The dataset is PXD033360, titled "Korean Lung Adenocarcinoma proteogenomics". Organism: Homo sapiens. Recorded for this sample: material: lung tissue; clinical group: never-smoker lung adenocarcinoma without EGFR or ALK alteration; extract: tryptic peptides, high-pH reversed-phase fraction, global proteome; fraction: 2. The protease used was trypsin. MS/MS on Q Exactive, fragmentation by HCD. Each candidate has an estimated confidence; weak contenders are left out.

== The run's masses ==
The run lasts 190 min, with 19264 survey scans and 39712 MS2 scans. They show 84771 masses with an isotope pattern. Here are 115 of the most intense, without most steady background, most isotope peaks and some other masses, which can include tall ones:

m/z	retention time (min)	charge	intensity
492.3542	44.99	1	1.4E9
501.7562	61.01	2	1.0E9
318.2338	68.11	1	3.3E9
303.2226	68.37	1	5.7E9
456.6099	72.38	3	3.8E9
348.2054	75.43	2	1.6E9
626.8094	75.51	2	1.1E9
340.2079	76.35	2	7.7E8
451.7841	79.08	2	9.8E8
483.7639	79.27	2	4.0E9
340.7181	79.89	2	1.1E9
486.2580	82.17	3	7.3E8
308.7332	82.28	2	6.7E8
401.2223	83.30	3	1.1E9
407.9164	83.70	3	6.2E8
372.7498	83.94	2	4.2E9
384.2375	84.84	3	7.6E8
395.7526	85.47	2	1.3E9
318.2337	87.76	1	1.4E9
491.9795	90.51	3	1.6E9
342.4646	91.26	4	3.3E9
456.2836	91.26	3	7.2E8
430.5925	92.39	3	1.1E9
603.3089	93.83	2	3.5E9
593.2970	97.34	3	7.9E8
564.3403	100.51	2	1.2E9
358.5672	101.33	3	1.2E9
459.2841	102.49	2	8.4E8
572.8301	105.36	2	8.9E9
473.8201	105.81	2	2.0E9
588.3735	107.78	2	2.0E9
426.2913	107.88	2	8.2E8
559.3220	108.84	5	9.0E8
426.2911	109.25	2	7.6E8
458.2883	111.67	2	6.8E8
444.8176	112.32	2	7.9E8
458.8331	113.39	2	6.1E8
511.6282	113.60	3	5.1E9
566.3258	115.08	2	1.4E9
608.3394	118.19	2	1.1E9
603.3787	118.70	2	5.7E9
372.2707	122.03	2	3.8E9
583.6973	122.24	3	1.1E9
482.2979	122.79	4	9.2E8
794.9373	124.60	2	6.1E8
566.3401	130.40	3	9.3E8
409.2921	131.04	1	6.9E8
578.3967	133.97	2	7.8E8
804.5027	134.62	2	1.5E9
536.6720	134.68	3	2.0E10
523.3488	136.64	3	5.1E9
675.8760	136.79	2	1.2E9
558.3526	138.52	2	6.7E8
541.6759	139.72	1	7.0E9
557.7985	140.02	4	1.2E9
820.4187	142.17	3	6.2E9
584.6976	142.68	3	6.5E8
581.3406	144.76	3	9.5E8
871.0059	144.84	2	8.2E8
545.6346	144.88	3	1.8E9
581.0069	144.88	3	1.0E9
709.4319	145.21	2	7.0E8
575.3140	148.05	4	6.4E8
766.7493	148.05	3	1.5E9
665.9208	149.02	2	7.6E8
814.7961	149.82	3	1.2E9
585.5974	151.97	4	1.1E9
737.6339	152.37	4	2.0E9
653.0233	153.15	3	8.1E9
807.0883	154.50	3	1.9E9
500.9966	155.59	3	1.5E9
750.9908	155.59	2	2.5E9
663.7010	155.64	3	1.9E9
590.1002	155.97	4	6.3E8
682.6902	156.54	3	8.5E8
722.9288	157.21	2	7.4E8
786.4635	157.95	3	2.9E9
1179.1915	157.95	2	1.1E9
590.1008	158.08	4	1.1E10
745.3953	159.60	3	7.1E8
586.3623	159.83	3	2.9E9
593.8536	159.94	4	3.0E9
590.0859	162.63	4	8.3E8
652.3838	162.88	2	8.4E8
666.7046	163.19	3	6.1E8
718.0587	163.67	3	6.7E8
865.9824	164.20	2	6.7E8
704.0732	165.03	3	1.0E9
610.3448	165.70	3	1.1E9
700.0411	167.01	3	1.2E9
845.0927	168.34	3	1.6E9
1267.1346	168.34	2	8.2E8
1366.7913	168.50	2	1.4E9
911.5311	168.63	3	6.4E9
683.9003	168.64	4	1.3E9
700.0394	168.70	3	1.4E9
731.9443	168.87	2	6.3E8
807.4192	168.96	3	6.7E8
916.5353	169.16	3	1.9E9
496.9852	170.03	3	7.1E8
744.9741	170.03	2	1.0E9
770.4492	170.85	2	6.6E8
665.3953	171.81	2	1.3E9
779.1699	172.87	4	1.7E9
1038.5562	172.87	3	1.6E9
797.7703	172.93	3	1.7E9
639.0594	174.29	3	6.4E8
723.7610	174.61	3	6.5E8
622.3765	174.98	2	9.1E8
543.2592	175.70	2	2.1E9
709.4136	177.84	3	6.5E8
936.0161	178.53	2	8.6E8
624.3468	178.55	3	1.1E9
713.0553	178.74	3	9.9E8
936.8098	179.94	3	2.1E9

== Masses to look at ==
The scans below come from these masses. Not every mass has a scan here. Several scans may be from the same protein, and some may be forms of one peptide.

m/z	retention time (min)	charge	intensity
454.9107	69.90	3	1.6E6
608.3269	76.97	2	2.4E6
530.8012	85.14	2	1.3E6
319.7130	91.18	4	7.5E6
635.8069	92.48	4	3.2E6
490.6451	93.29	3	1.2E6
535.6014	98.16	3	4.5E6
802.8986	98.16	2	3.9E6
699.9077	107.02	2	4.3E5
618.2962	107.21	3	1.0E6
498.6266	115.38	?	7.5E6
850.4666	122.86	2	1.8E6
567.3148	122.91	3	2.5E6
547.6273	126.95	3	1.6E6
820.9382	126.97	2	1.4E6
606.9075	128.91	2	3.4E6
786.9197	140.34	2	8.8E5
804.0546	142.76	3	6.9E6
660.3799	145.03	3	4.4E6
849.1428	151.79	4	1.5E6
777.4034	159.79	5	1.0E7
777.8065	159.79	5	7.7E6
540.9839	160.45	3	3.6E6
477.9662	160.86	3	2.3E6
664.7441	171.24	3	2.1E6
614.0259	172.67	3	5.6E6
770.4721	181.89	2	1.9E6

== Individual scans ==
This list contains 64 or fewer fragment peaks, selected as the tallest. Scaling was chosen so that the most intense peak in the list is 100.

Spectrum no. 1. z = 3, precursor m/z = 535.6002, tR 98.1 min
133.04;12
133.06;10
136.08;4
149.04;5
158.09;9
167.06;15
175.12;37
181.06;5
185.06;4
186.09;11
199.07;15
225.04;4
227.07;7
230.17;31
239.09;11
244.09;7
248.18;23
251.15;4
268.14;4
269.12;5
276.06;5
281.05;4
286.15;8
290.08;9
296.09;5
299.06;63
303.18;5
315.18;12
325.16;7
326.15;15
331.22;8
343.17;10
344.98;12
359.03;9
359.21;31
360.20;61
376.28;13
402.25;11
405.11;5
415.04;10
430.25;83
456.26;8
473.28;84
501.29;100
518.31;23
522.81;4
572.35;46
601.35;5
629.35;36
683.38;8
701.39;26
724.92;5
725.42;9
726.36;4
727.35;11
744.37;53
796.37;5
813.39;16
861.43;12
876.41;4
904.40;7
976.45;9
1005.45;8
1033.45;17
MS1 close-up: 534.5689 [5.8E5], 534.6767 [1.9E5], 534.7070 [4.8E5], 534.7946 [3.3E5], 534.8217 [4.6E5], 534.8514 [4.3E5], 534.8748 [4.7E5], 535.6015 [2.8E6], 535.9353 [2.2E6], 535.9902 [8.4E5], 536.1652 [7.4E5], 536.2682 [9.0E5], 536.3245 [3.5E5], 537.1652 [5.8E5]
Labelled peaks: imm C(cam) (133.04); y1-NH3 (158.09); y1 (175.12); int(GQ) (186.09); cleaved tag (230.17); int(QD) (244.09); int(DC[+57.0215]) (276.06); y2-NH3 (286.15); int(C[+57.0215]E) (290.08); y2 (303.18); a1 (331.22); y3-NH3 (343.17); b1 (359.21); y3 (360.20); a2 (402.25); int(DC[+57.0215]E) (405.11); b2 (430.25); y4-NH3 (456.26); y4 (473.28); b3 (501.29); y5 (572.35); a4 (601.35); b4 (629.35); y6-H2O (683.38); y6 (701.39); b5-H2O (726.36); b5-NH3 (727.35); b5 (744.37); y7 (861.43); a6 (876.41); b6 (904.40); y8 (976.45); a7 (1005.45); b7 (1033.45)
Best hit: [+229.1629]-EAAQDC[+57.0215]EVLGQR (prob. 0.99)

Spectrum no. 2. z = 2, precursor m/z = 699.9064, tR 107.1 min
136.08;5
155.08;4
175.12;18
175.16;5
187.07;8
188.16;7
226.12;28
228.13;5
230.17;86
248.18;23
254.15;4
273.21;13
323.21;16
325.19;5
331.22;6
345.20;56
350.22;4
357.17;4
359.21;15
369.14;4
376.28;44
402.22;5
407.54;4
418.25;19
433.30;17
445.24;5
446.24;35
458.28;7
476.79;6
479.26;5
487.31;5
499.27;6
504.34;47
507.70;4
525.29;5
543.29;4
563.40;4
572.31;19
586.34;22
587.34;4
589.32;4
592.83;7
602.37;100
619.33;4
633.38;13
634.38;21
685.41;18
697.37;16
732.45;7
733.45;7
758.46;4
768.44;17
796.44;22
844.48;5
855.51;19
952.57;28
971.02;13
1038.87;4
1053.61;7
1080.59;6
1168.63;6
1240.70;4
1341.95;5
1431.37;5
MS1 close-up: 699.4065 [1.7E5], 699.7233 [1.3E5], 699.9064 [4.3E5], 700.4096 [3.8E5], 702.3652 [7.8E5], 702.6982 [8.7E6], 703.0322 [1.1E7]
Labelled peaks: int(PG) (155.08); cleaved tag (230.17); int(PGV) (254.15); b1 (345.20); y1 (376.28); a2 (418.25); b2 (446.24); y7²⁺ (476.79); y2-H2O (487.31); b3-H2O (525.29); b3 (543.29); y3 (602.37); b5 (697.37); y5 (758.46); a6 (768.44); b6 (796.44); y6 (855.51); y7 (952.57); y8 (1053.61)
Best hit: [+229.1629]-DTPPGVPEK[+229.1629] isolated at M+1 (prob. 0.99)

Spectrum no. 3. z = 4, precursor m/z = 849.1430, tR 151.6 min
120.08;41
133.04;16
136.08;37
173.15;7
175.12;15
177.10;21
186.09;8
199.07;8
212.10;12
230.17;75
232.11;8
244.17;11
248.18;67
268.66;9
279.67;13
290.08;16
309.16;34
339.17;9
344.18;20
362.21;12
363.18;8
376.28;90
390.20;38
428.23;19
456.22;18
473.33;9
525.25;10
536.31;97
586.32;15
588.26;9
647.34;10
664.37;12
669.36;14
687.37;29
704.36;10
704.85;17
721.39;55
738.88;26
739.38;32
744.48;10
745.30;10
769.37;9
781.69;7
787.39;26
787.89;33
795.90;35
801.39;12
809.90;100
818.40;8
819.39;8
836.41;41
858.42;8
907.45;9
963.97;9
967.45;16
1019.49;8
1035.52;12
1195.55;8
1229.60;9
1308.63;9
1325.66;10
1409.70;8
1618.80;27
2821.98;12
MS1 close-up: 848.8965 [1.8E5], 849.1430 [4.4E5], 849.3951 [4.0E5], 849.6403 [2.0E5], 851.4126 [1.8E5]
Labelled peaks: imm F (120.08); imm C(cam) (133.04); imm Y (136.08); int(GQ) (186.09); int(NP) (212.10); cleaved tag (230.17); y2²⁺ (268.66); int(C[+57.0215]E) (290.08); int(NPP) (309.16); a1 (362.21); y1 (376.28); b1 (390.20); int(PPNF) (456.22); y2 (536.31); b3 (586.32); y3-NH3 (647.34); y3 (664.37); b4-H2O (669.36); b4 (687.37); y4-NH3 (704.36); y4 (721.39); int(PPNFC[+57.0215]E) (745.30); y5-H2O (818.40); y5-NH3 (819.39); y5 (836.41); b6 (907.45); y6 (967.45); b7 (1035.52); b8 (1195.55); b9 (1308.63); b12-CH4SO (1618.80)
Best hit: [+229.1629]-C[+57.0215]PVTYGQC[+57.0215]LM[+15.9949]LNPPNFC[+57.0215]EMDGQC[+57.0215]K[+229.1629] (prob. 0.90)

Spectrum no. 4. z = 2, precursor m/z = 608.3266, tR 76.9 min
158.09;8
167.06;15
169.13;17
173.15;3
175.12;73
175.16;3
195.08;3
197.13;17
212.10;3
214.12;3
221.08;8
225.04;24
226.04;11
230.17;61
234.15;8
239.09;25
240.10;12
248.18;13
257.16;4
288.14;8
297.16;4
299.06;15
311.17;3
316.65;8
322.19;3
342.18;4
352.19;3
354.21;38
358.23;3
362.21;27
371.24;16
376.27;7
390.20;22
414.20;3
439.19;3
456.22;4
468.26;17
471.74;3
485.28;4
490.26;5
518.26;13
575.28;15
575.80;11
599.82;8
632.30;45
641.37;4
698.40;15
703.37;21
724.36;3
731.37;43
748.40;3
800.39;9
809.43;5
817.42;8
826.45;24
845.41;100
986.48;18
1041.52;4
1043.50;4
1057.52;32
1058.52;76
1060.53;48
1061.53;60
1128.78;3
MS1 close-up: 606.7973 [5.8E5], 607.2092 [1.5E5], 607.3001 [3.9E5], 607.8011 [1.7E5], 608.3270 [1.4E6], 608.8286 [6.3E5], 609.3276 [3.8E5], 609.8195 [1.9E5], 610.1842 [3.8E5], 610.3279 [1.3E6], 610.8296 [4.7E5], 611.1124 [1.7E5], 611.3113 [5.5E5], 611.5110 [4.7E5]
Labelled peaks: y1-NH3 (158.09); int(PV-CO) (169.13); y1 (175.12); int(PV) (197.13); int(NP) (212.10); int(VN) (214.12); cleaved tag (230.17); y2-NH3 (257.16); int(VNP) (311.17); int(QGGV) (342.18); y3-NH3 (354.21); a1 (362.21); y3 (371.24); b1 (390.20); y4-NH3 (468.26); y4 (485.28); a2 (490.26); b2 (518.26); b3 (575.28); parent-NH3²⁺ (599.82); b4 (632.30); y6 (641.37); y7 (698.40); a5 (703.37); b5 (731.37); y8-NH3 (809.43); a6 (817.42); y8 (826.45); b6 (845.41)
Best hit: [+229.1629]-C[+57.0215]QGGVNPVR (prob. 0.99)

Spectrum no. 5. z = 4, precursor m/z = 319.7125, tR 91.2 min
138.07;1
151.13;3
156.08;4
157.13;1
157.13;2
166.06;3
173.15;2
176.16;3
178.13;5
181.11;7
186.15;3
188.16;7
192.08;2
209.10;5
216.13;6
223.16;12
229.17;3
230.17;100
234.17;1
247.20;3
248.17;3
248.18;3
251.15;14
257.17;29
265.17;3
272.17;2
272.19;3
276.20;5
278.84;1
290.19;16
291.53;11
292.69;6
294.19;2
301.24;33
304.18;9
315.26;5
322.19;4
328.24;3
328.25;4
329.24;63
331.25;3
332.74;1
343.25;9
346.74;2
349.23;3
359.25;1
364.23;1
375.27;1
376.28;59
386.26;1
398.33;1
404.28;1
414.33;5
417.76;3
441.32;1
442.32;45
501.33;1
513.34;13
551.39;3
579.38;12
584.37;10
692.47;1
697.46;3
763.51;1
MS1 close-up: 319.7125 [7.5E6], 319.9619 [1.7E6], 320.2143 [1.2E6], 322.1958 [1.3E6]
Labelled peaks: int(AH-CO) (181.11); int(AH) (209.10); int(LH-CO) (223.16); cleaved tag (230.17); int(LH) (251.15); y2²⁺ (257.17); y5³⁺ (278.84); b3²⁺ (290.19); y3²⁺ (292.69); a1 (301.24); int(HLA) (322.19); b1 (329.24); b4²⁺ (346.74); y4²⁺ (349.23); y1-NH3 (359.25); int(LHL) (364.23); y1 (376.28); a2 (414.33); y5²⁺ (417.76); b2 (442.32); y2 (513.34); a3 (551.39); b3 (579.38); y3 (584.37); b4 (692.47); y4 (697.46); b5 (763.51)
Best hit: [+229.1629]-VLHLAHK[+229.1629] (prob. 0.99)

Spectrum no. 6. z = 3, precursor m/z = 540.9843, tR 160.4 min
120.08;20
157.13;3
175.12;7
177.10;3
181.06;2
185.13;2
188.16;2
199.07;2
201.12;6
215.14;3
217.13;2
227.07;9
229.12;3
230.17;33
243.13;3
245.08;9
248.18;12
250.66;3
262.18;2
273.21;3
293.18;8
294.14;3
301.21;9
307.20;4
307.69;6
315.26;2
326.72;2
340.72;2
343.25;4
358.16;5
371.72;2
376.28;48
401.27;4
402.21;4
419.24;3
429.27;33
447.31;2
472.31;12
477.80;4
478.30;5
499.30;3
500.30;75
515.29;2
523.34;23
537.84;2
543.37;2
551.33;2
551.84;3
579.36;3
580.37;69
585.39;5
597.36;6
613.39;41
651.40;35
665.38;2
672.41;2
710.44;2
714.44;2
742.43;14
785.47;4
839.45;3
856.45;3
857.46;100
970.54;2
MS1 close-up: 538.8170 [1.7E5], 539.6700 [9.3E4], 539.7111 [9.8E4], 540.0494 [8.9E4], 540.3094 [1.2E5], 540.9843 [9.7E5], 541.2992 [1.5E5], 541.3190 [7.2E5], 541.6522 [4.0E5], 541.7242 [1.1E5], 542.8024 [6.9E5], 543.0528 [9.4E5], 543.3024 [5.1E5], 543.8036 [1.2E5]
Labelled peaks: imm F (120.08); int(AL-CO) (157.13); int(AL) (185.13); int(DL-CO) (201.12); int(LE-CO) (215.14); int(ED-H2O) (227.07); int(DL) (229.12); cleaved tag (230.17); int(LE) (243.13); int(ED) (245.08); y2²⁺ (262.18); a1 (273.21); b1 (301.21); int(LED) (358.16); y1 (376.28); a2 (401.27); b2 (429.27); a3 (472.31); b3 (500.30); y2 (523.34); y3 (580.37); a4 (585.39); b4 (613.39); y4 (651.40); a5 (714.44); b5 (742.43); b6-H2O (839.45); b6 (857.46); b7 (970.54)
Best hit: [+229.1629]-AQALEDLAGFK[+229.1629] (prob. 0.50); else [+229.1629]-AQAIEDLAGFK[+229.1629] (prob. 0.50)
I/L variants: identical fragment masses.

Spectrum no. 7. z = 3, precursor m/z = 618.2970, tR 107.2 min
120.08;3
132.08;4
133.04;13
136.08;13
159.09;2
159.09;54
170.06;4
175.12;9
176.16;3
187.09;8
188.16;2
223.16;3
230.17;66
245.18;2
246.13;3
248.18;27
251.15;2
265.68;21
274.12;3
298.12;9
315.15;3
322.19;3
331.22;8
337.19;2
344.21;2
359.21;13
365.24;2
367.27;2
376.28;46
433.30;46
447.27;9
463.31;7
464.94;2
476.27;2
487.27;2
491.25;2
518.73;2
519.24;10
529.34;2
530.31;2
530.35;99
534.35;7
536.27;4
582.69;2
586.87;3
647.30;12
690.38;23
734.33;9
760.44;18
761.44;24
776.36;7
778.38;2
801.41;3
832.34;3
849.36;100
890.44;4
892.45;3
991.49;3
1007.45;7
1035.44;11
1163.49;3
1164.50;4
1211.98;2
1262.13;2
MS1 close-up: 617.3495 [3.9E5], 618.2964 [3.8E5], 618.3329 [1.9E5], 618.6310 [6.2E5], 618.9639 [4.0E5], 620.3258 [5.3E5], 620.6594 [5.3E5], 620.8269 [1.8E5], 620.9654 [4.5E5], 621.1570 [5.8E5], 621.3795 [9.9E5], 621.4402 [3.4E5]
Labelled peaks: imm C(cam) (133.04); imm W (159.09); cleaved tag (230.17); y3²⁺ (265.68); int(WQ) (315.15); a1 (331.22); b1 (359.21); y1 (376.28); y2 (433.30); a2 (491.25); b2 (519.24); y3 (530.35); b3 (647.30); y4 (690.38); b4 (734.33); y5-NH3 (801.41); b5 (849.36); a6 (1007.45); b6 (1035.44); b7 (1163.49)
Best hit: [+229.1629]-EC[+57.0215]QSDWQC[+57.0215]PGK[+229.1629] (prob. 0.99)

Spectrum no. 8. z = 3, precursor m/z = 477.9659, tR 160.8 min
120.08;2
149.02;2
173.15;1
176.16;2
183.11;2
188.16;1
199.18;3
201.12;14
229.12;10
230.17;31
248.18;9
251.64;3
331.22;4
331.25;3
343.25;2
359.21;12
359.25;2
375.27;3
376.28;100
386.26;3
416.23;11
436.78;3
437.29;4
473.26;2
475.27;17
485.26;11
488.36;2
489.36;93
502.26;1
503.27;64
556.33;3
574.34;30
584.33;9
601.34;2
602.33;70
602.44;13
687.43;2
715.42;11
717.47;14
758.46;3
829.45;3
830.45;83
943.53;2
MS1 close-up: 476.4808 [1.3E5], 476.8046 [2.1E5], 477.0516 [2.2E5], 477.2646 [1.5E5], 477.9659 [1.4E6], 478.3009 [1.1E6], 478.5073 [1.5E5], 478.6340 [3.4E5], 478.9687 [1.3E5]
Labelled peaks: int(LD-CO) (201.12); int(LD) (229.12); cleaved tag (230.17); a1 (331.22); b1 (359.21); y1-NH3 (359.25); y1 (376.28); b2 (416.23); a3 (475.27); b3-H2O (485.26); y2 (489.36); b3 (503.27); a4 (574.34); b4-H2O (584.33); b4 (602.33); y3 (602.44); a5 (687.43); b5 (715.42); y4 (717.47); b6 (830.45); b7 (943.53)
Best hit: [+229.1629]-EGSVLDILK[+229.1629] (prob. 0.99)

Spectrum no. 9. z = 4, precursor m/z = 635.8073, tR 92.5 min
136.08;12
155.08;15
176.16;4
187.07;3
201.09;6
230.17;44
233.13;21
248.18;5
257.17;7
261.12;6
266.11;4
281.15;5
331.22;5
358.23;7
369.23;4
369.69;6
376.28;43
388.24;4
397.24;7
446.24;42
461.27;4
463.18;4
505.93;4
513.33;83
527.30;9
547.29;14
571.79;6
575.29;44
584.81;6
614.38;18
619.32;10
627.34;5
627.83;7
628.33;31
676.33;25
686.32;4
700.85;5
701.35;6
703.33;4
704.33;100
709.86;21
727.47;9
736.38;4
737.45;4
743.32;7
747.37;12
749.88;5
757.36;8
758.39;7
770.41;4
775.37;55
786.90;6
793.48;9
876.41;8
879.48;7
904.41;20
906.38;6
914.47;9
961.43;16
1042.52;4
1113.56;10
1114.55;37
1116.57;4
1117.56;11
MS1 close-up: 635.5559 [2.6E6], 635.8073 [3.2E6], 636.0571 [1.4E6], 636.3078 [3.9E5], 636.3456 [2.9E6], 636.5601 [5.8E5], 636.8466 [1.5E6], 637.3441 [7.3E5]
Labelled peaks: imm Y (136.08); int(GP) (155.08); int(EG) (187.07); int(EA) (201.09); cleaved tag (230.17); int(PY-CO) (233.13); y2²⁺ (257.17); int(PY) (261.12); b1 (331.22); y1 (376.28); b2 (446.24); int(PYSD) (463.18); y2 (513.33); a3 (547.29); b3 (575.29); y3 (614.38); a4 (676.33); b4-H2O (686.32); b4 (704.33); y4 (727.47); a5 (747.37); b5-H2O (757.36); b5 (775.37); a6 (876.41); b6 (904.41); b7 (961.43)
Best hit: [+229.1629]-TDEEAEGPYSDNEM[+15.9949]LTHK[+229.1629] (prob. 0.90)

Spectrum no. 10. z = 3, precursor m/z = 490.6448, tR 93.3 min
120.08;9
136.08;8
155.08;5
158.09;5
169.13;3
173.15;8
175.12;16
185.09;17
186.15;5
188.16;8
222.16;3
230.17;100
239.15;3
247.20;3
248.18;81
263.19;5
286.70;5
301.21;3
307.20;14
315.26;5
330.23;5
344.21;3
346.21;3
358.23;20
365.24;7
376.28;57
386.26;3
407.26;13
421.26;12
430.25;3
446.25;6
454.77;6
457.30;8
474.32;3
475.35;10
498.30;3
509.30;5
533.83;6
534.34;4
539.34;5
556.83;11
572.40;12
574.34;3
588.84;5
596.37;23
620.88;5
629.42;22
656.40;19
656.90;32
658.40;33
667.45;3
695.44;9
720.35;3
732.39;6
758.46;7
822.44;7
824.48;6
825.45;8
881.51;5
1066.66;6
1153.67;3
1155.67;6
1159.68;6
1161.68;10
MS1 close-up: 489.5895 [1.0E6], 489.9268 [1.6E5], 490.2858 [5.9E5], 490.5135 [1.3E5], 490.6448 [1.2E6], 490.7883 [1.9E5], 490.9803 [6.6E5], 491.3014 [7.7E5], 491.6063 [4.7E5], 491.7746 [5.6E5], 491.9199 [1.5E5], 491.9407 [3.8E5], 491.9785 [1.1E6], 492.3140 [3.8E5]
Labelled peaks: cleaved tag (230.17); y3²⁺ (286.70); b3²⁺ (307.20); a1 (330.23); b1 (358.23); y1 (376.28); b5²⁺ (421.26); b2 (457.30); y2 (475.35); b7²⁺ (498.30); y3 (572.40); b3-NH3 (596.37); y4 (629.42); b4-NH3 (695.44); y5 (758.46); b5-NH3 (824.48); b6-NH3 (881.51)
Best hit: [+229.1629]-QVRVEGPVK[+229.1629] (prob. 0.99)

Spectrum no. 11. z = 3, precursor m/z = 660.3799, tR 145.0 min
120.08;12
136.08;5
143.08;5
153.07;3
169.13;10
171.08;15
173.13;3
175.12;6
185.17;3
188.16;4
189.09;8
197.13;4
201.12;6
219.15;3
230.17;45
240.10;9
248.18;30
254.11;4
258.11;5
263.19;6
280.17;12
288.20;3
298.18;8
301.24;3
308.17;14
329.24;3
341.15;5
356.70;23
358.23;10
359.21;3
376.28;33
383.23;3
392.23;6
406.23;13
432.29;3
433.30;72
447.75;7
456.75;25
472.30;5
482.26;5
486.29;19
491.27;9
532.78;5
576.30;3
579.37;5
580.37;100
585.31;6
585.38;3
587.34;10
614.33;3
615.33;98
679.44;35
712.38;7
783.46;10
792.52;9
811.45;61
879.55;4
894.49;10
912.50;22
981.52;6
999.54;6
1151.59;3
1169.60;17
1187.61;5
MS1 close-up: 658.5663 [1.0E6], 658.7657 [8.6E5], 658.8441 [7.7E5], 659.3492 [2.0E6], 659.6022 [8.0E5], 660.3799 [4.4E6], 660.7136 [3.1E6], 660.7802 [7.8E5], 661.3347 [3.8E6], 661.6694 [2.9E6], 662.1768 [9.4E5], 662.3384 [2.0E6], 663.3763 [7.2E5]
Labelled peaks: imm F (120.08); int(PV-CO) (169.13); int(TS-H2O) (171.08); int(VT-CO) (173.13); int(TS) (189.09); int(PV) (197.13); int(VT) (201.12); cleaved tag (230.17); int(QE-H2O) (240.10); int(QE) (258.11); int(PVT-H2O) (280.17); int(PVT) (298.18); b1 (358.23); y1 (376.28); y2 (433.30); b2 (486.29); y3 (580.37); a3 (587.34); b3 (615.33); y4 (679.44); b4 (712.38); a5 (783.46); y5 (792.52); b5 (811.45); y6 (879.55); b6-H2O (894.49); b6 (912.50); b7-H2O (981.52); b7 (999.54); b9-H2O (1169.60); b9 (1187.61)
Best hit: [+229.1629]-QQEPVTSTSLVFGK[+229.1629] (prob. 0.99)

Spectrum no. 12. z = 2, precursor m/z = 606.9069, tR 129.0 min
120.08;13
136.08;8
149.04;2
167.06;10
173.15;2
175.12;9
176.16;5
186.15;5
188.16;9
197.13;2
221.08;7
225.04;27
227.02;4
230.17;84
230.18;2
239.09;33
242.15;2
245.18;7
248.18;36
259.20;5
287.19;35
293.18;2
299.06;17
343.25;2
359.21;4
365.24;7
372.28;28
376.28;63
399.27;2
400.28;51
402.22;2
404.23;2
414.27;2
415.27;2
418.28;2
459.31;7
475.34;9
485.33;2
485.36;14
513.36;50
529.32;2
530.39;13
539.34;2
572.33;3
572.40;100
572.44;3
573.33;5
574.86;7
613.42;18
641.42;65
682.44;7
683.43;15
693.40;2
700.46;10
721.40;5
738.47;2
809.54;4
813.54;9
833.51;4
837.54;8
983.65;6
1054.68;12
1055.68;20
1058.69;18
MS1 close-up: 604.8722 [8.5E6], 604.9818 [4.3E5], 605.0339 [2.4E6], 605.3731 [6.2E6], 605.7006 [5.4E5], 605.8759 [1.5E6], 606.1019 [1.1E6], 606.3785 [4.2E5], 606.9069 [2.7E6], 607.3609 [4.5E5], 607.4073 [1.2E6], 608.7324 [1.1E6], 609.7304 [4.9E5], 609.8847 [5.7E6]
Labelled peaks: int(PV) (197.13); cleaved tag (230.17); int(LQ) (242.15); a1 (259.20); b1 (287.19); a2 (372.28); y1 (376.28); b2 (400.28); y2 (475.34); a3 (485.36); b3 (513.36); y3 (572.40); a4 (613.42); b4 (641.42); y4-H2O (682.44); y4-NH3 (683.43); y4 (700.46); b5 (738.47); a6 (809.54); y5 (813.54); b6 (837.54)
Best hit: [+229.1629]-GLLQPVK[+229.1629] (prob. 0.99)

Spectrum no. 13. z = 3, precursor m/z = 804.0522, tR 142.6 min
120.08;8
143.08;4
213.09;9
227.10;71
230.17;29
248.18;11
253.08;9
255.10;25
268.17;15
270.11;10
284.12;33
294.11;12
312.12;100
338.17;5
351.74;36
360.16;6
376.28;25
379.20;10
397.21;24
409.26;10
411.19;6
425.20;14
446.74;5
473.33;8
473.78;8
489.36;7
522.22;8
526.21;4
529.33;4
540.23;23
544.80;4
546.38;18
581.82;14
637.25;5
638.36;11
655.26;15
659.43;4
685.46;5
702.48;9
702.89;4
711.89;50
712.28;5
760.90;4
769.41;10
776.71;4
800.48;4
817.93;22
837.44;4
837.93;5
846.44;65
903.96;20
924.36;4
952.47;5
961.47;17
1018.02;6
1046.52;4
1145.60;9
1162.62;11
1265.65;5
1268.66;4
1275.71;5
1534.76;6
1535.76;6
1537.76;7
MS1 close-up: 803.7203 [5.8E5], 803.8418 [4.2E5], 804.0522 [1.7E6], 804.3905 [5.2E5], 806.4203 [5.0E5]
Labelled peaks: imm F (120.08); int(PD) (213.09); cleaved tag (230.17); b2-CH4SO (255.10); int(DGP) (270.11); b3-CH4SO (312.12); y4²⁺ (351.74); int(PDF) (360.16); y1 (376.28); y5²⁺ (409.26); b4-CH4SO (425.20); y6²⁺ (473.78); y2 (489.36); b5-CH4SO (540.23); y3 (546.38); y8²⁺ (581.82); y9²⁺ (638.36); b6-CH4SO (655.26); y4-NH3 (685.46); y4 (702.48); y10-H2O²⁺ (702.89); y10²⁺ (711.89); b7-CH4SO (712.28); y11-NH3²⁺ (760.90); y11²⁺ (769.41); y5-NH3 (800.48); y12²⁺ (817.93); y13-H2O²⁺ (837.44); y13-NH3²⁺ (837.93); y13²⁺ (846.44); y14²⁺ (903.96); b9-CH4SO (924.36); y15-H2O²⁺ (952.47); y15²⁺ (961.47); y16²⁺ (1018.02); y17²⁺ (1046.52); y8-NH3 (1145.60); y8 (1162.62); y9 (1275.71)
Best hit: [+42.0106]-M[+15.9949]EGLDDGPDFLSEEDRGLK[+229.1629] (prob. 0.90)

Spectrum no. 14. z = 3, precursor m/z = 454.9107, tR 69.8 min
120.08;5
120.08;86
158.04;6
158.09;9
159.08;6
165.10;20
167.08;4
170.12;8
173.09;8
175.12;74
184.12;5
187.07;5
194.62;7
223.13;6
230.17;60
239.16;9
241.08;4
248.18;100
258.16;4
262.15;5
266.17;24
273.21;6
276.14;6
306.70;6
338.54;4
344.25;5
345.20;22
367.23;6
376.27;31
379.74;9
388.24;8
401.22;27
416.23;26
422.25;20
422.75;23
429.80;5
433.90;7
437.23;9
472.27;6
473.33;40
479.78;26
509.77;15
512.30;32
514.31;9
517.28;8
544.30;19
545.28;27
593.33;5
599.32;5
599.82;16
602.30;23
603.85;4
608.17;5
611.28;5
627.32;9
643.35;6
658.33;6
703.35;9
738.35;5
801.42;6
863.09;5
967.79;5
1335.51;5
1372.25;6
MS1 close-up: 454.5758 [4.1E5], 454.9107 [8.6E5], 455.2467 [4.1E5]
Labelled peaks: y1-NH3 (158.09); y1 (175.12); cleaved tag (230.17); y4²⁺ (266.17); b1 (345.20); a2 (388.24); y3-NH3 (401.22); b2 (416.23); y9²⁺ (509.77); y4-NH3 (514.31); a3 (517.28); b3 (545.28); b4 (602.30); y5-NH3 (643.35); b5 (703.35); y7-NH3 (801.42)
Best hit: [+229.1629]-DAEGTELSRR (prob. 0.95)

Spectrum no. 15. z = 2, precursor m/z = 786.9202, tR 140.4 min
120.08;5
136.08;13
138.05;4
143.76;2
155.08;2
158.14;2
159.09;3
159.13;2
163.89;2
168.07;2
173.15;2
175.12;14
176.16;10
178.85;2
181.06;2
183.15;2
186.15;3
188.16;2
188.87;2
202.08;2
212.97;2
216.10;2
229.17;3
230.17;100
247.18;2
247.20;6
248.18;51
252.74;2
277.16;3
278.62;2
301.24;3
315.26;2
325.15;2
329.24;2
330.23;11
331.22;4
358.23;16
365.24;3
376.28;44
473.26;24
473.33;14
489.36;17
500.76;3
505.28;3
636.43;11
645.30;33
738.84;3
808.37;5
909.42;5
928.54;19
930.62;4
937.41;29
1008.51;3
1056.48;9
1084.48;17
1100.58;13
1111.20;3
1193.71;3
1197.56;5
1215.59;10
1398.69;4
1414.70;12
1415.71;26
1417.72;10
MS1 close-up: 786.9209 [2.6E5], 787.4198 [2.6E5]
Labelled peaks: imm F (120.08); imm Y (136.08); cleaved tag (230.17); a1 (330.23); b1 (358.23); y1 (376.28); b2 (473.26); y2 (489.36); y3 (636.43); b4 (645.30); b5 (808.37); a6 (909.42); y5 (928.54); b6 (937.41); a7 (1056.48); b7 (1084.48); y7 (1100.58); b8 (1197.56)
Best hit: [+229.1629]-QDGDYEFLK[+229.1629] (prob. 0.99)

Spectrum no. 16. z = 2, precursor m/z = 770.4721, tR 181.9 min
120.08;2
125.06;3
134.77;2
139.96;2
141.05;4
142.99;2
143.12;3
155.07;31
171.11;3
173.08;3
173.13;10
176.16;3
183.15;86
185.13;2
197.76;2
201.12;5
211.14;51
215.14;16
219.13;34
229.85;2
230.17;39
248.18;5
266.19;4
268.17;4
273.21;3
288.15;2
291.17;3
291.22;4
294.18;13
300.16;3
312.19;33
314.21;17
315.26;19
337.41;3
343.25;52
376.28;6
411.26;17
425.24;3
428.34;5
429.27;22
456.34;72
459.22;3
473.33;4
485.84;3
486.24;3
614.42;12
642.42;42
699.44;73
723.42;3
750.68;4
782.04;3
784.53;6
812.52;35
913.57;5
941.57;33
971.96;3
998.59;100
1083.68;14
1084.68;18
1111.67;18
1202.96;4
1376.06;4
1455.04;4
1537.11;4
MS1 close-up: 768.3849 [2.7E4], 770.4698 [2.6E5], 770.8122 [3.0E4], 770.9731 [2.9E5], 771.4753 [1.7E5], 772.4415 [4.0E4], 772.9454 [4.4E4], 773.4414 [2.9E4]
Labelled peaks: int(GL-CO) (143.12); int(GL) (171.11); int(LP-CO) (183.15); y2-H2O (201.12); int(LP) (211.14); int(LT) (215.14); y2 (219.13); cleaved tag (230.17); int(GLP) (268.17); int(PLT-H2O) (294.18); int(GLE) (300.16); int(PLT) (312.19); y3-H2O (314.21); a1 (315.26); b1 (343.25); y4-H2O (411.26); a2 (428.34); y4 (429.27); b2 (456.34); a3 (614.42); b3 (642.42); b4 (699.44); a5 (784.53); b5 (812.52); a6 (913.57); b6 (941.57); b7 (998.59); a8 (1083.68); a8+i (1084.68); b8 (1111.67)
Best hit: [+229.1629]-LLWGLEGLPLTV (prob. 0.99)

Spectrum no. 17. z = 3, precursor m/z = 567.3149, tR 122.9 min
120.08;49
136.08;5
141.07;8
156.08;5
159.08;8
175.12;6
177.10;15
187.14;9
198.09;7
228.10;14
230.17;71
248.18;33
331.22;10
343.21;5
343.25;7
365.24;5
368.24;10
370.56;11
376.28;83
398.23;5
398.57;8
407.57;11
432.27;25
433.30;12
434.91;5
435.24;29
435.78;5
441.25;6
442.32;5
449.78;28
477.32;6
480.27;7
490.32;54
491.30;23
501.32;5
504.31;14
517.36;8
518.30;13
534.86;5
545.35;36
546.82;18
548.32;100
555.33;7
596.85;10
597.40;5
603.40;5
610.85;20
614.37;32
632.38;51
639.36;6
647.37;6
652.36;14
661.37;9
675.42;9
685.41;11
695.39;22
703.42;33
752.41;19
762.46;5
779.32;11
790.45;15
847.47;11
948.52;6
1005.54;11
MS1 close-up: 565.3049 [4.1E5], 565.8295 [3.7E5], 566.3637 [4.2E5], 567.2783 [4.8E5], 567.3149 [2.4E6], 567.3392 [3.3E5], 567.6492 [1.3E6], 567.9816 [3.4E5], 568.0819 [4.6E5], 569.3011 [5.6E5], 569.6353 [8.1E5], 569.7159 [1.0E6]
Labelled peaks: imm F (120.08); int(SA-H2O) (141.07); int(SA) (159.08); cleaved tag (230.17); b1 (331.22); y1 (376.28); b2 (432.27); y2 (491.30); a3 (517.36); b3 (545.35); y3 (548.32); b4-H2O (614.37); b4 (632.38); a5 (675.42); b5-H2O (685.41); y4 (695.39); b5 (703.42); y5 (752.41); a6 (762.46); b6 (790.45); b7 (847.47); b8 (948.52); b9 (1005.54)
Best hit: [+229.1629]-TTLSASGTGFGDK[+229.1629] (prob. 0.99)

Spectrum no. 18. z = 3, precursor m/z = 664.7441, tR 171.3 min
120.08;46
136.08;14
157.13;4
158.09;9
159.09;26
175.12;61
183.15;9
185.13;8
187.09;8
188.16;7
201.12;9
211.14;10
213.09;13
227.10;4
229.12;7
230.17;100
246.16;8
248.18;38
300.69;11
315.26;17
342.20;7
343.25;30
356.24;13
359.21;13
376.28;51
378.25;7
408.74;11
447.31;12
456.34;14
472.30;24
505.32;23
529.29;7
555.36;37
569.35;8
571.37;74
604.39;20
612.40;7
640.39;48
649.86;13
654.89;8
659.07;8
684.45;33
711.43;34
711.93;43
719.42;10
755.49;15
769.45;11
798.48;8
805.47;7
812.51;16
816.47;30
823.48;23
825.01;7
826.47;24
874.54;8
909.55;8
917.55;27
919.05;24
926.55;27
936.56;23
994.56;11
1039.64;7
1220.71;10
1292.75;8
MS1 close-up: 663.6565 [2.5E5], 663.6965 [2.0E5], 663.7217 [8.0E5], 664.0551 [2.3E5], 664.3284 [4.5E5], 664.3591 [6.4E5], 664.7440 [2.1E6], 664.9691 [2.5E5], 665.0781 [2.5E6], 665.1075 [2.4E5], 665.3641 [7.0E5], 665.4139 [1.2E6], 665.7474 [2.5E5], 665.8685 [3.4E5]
Labelled peaks: int(IA-CO) (157.13); y1-NH3 (158.09); y1 (175.12); int(PL-CO) (183.15); int(IA) (185.13); int(LD-CO) (201.12); int(PL) (211.14); int(LD) (229.12); cleaved tag (230.17); y2 (246.16); a1 (315.26); int(LDI) (342.20); b1 (343.25); y6²⁺ (356.24); b2 (456.34); y5 (555.36); b3 (571.37); y12²⁺ (654.89); parent-NH3³⁺ (659.07); b4 (684.45); y13²⁺ (711.43); y13²⁺+i (711.93); b5 (755.49); b6 (812.51); y7-NH3 (823.48); b7 (926.55); y8-NH3 (936.56); b8 (1039.64); y11-NH3 (1220.71)
Best hit: [+229.1629]-LLDIAGNLLERPLVAR (prob. 0.99)

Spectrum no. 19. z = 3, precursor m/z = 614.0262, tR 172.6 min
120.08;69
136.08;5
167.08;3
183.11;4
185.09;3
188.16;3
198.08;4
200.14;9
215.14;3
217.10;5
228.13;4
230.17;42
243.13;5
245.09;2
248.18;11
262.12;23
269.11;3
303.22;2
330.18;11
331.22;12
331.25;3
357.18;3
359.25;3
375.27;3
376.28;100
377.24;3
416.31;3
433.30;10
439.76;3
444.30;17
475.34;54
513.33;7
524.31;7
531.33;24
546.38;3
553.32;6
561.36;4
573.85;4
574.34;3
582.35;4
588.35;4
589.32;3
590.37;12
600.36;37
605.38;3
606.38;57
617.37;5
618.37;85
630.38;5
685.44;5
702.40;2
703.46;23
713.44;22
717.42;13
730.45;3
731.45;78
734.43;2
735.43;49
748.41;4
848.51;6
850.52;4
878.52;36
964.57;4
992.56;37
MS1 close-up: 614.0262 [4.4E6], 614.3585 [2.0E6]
Labelled peaks: imm F (120.08); int(NI-CO) (200.14); int(IE-CO) (215.14); int(NI) (228.13); cleaved tag (230.17); int(IE) (243.13); int(FN) (262.12); a1 (303.22); b1 (331.22); int(NIE) (357.18); y1-NH3 (359.25); y1 (376.28); a2 (416.31); b2 (444.30); y2 (475.34); b3-H2O (513.33); b3 (531.33); a4 (590.37); b4-H2O (600.36); y3 (606.38); b4 (618.37); a5 (703.46); b5-H2O (713.44); y4-H2O (717.42); b5 (731.45); y4 (735.43); y5 (848.51); a6 (850.52); b6 (878.52); a7 (964.57); b7 (992.56)
Best hit: [+229.1629]-TLSSIFNIEMVK[+229.1629] (prob. 0.99)

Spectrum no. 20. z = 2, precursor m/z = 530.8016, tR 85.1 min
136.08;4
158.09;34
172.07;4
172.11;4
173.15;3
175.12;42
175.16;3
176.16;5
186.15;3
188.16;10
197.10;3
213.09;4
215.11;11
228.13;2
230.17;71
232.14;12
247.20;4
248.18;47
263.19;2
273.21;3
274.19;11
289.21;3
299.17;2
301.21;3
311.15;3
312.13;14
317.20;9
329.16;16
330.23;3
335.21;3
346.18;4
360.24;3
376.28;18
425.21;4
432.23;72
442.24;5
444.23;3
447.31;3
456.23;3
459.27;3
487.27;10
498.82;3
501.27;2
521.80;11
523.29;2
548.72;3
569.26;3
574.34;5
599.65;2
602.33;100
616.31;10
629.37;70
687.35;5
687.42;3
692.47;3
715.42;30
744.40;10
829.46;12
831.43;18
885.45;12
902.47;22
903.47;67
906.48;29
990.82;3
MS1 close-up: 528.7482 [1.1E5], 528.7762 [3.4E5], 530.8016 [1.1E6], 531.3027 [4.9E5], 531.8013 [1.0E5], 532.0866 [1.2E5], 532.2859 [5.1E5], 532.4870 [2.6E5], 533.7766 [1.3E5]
Labelled peaks: y1-NH3 (158.09); int(NG) (172.07); y1 (175.12); y2-NH3 (215.11); int(LN) (228.13); cleaved tag (230.17); y2 (232.14); a1 (289.21); int(ALN) (299.17); b1 (317.20); y3-NH3 (329.16); y3 (346.18); b2 (432.23); y4-NH3 (442.24); y4 (459.27); parent-H2O²⁺ (521.80); a4 (574.34); b4 (602.33); y6 (629.37); a5 (687.42); b5 (715.42); y7 (744.40); b6 (829.46)
Best hit: [+229.1629]-SDVALNGR (prob. 0.99)

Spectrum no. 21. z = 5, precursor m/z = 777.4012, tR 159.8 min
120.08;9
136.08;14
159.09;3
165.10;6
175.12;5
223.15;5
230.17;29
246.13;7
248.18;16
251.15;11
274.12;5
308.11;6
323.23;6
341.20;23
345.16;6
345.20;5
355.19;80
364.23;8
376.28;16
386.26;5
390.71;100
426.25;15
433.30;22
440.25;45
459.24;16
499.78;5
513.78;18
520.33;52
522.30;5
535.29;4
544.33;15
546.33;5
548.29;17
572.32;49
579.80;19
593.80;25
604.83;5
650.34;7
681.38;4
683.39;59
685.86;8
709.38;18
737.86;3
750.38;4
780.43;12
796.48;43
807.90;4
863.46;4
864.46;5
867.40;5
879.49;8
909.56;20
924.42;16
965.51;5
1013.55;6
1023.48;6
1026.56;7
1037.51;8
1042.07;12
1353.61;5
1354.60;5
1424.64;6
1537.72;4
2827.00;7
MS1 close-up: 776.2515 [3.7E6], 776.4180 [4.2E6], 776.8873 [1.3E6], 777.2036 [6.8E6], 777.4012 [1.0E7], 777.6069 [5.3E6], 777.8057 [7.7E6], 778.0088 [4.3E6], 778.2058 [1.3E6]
Labelled peaks: imm F (120.08); imm Y (136.08); int(LH-CO) (223.15); cleaved tag (230.17); int(C[+57.0215]L-CO) (246.13); int(LH) (251.15); int(C[+57.0215]L) (274.12); int(FC[+57.0215]) (308.11); int(C[+57.0215]LA) (345.16); b1 (345.20); b4²⁺ (355.19); int(IHL) (364.23); y1 (376.28); b5²⁺ (390.71); y2 (433.30); b6²⁺ (440.25); b2 (459.24); b7²⁺ (513.78); y3 (520.33); a3 (544.33); b3 (572.32); b8²⁺ (593.80); b9²⁺ (650.34); a4 (681.38); y4 (683.39); b10²⁺ (685.86); b4 (709.38); b11²⁺ (750.38); y5 (796.48); b6 (879.49); y6 (909.56); y16²⁺ (1013.55); b7 (1026.56); y17²⁺ (1042.07)
Best hit: [+229.1629]-DNLHAVFC[+57.0215]LAEN[+0.9840]SVGPNATRPDDIHLLYSGK[+229.1629] (prob. 0.85); else something unlisted (prob. 0.15)

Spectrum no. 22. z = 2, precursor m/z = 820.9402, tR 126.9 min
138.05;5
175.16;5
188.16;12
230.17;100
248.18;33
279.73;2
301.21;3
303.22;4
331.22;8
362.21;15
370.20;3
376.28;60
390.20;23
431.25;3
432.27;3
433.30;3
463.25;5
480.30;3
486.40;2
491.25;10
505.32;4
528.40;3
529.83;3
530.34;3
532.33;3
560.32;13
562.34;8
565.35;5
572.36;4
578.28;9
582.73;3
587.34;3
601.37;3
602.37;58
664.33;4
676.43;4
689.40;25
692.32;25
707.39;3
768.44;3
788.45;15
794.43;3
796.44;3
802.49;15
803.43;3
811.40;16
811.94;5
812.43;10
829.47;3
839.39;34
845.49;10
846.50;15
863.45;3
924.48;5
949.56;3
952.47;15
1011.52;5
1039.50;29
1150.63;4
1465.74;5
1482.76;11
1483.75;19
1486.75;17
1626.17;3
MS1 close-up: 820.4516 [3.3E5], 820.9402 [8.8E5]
Labelled peaks: cleaved tag (230.17); a1 (362.21); y1 (376.28); b1 (390.20); a2 (463.25); b2 (491.25); y2 (505.32); b3 (578.28); y3 (602.37); a4 (664.33); y4 (689.40); b4 (692.32); y5 (802.49); a5 (811.40); parent-H2O²⁺ (811.94); parent-NH3²⁺ (812.43); b5 (839.39); a6 (924.48); y6 (949.56); b6 (952.47); a7 (1011.52); b7 (1039.50); y8 (1150.63)
Best hit: [+229.1629]-C[+57.0215]TSNFLSPEK[+229.1629] (prob. 0.99)

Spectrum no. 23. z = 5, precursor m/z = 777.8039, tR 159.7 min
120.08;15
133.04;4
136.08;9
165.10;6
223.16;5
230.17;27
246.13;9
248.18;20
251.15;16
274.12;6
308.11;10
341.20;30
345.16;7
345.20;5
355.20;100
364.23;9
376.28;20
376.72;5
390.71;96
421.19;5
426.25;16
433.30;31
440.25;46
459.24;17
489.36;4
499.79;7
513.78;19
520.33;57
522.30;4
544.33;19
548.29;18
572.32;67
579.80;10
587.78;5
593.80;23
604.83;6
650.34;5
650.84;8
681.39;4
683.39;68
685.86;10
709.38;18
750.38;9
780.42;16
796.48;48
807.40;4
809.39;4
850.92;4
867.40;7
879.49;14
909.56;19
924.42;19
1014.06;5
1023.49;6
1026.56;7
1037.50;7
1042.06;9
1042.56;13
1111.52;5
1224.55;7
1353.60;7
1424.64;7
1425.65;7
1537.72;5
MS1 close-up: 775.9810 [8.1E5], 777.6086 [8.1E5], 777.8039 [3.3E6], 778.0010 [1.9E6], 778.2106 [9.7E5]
Labelled peaks: imm F (120.08); imm C(cam) (133.04); imm Y (136.08); int(LH-CO) (223.16); cleaved tag (230.17); int(C[+57.0215]L-CO) (246.13); int(LH) (251.15); int(C[+57.0215]L) (274.12); int(FC[+57.0215]) (308.11); int(C[+57.0215]LA) (345.16); b1 (345.20); b4²⁺ (355.20); int(IHL) (364.23); y1 (376.28); b5²⁺ (390.71); int(FC[+57.0215]L) (421.19); y2 (433.30); b6²⁺ (440.25); b2 (459.24); b7²⁺ (513.78); y3 (520.33); a3 (544.33); b3 (572.32); b8²⁺ (593.80); b9²⁺ (650.34); b9²⁺+i (650.84); a4 (681.39); y4 (683.39); b10²⁺ (685.86); b4 (709.38); b11²⁺ (750.38); b5 (780.42); y5 (796.48); b12²⁺ (807.40); b13²⁺ (850.92); b6 (879.49); y6 (909.56); b7 (1026.56); y17²⁺ (1042.56)
Best hit: [+229.1629]-DNLHAVFC[+57.0215]LAENSVGPN[+0.9840]ATRPDDIHLLYSGK[+229.1629] isolated at M+2 (prob. 0.75); else [+229.1629]-DNLHAVFC[+57.0215]LAENSVGPNATRPDDIHLLYSGK[+229.1629] isolated at M+3 (prob. 0.15)
Either deamidation, or the instrument picked a heavier isotope.

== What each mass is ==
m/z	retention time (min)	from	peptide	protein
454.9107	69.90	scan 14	[+229.1629]-DAEGTELSRR	C6orf132
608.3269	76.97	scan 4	[+229.1629]-C[+57.0215]QGGVNPVR	SORT1
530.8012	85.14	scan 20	[+229.1629]-SDVALNGR	C6orf132
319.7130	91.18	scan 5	[+229.1629]-VLHLAHK[+229.1629]	RABGGTA
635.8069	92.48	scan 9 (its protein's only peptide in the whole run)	[+229.1629]-TDEEAEGPYSDNEM[+15.9949]LTHK[+229.1629]	REEP3 (rests on one peptide)
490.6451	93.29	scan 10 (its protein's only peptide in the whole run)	[+229.1629]-QVRVEGPVK[+229.1629]	PNPO (rests on one peptide)
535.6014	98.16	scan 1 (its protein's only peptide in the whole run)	[+229.1629]-EAAQDC[+57.0215]EVLGQR	TBXAS1 (rests on one peptide)
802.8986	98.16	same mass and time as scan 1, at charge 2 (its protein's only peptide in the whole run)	[+229.1629]-EAAQDC[+57.0215]EVLGQR	TBXAS1 (rests on one peptide)
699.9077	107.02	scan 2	[+229.1629]-DTPPGVPEK[+229.1629] isolated at M+1	C6orf132
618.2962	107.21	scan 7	[+229.1629]-EC[+57.0215]QSDWQC[+57.0215]PGK[+229.1629]	SLPI
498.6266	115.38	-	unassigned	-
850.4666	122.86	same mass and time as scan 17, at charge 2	[+229.1629]-TTLSASGTGFGDK[+229.1629]	NUP153
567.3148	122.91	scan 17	[+229.1629]-TTLSASGTGFGDK[+229.1629]	NUP153
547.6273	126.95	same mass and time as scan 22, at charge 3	[+229.1629]-C[+57.0215]TSNFLSPEK[+229.1629]	SORT1
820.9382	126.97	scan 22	[+229.1629]-C[+57.0215]TSNFLSPEK[+229.1629]	SORT1
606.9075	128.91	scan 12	[+229.1629]-GLLQPVK[+229.1629]	NOL6
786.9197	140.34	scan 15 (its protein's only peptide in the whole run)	[+229.1629]-QDGDYEFLK[+229.1629]	STK4 (rests on one peptide)
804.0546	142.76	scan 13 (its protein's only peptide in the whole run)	[+42.0106]-M[+15.9949]EGLDDGPDFLSEEDRGLK[+229.1629]	SNX6 (rests on one peptide)
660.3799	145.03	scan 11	[+229.1629]-QQEPVTSTSLVFGK[+229.1629]	NUP153
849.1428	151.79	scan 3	[+229.1629]-C[+57.0215]PVTYGQC[+57.0215]LM[+15.9949]LNPPNFC[+57.0215]EMDGQC[+57.0215]K[+229.1629]	SLPI
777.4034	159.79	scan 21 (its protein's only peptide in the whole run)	[+229.1629]-DNLHAVFC[+57.0215]LAEN[+0.9840]SVGPNATRPDDIHLLYSGK[+229.1629]	NPEPL1 (rests on one peptide)
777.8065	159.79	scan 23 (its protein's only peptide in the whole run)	[+229.1629]-DNLHAVFC[+57.0215]LAENSVGPN[+0.9840]ATRPDDIHLLYSGK[+229.1629] isolated at M+2 (uncertain)	NPEPL1 (rests on one peptide)
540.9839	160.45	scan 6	[+229.1629]-AQALEDLAGFK[+229.1629] (I or L uncertain)	MKI67
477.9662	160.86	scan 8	[+229.1629]-EGSVLDILK[+229.1629]	NUP153
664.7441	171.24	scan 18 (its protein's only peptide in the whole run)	[+229.1629]-LLDIAGNLLERPLVAR	DNAH9 (rests on one peptide)
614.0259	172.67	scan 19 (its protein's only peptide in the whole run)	[+229.1629]-TLSSIFNIEMVK[+229.1629]	ATPAF1 (rests on one peptide)
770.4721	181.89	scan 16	[+229.1629]-LLWGLEGLPLTV	NOL6

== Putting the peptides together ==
- Scans 2, 14 and 20: 3 peptides of Uncharacterized protein C6orf132 (C6orf132, Q5T0Z8). These scans cover residues 260-267, 522-530 and 923-932 of its 1188 residues.
- Scans 3 and 7: 2 peptides of Antileukoproteinase (SLPI, P03973). These scans cover residues 50-60 and 89-112 of its 132 residues.
- Scans 4 and 22: 2 peptides of Sortilin (SORT1, Q99523). These scans cover residues 723-731 and 740-749 of its 831 residues.
- Scans 8, 11 and 17: 3 peptides of Nuclear pore complex protein Nup153 (NUP153, P49790). These scans cover residues 605-613, 706-718 and 1107-1120 of its 1475 residues.
- Scans 12 and 16: 2 peptides of Nucleolar protein 6 (NOL6, Q9H6R4). These scans cover residues 48-54 and 672-683 of its 1146 residues.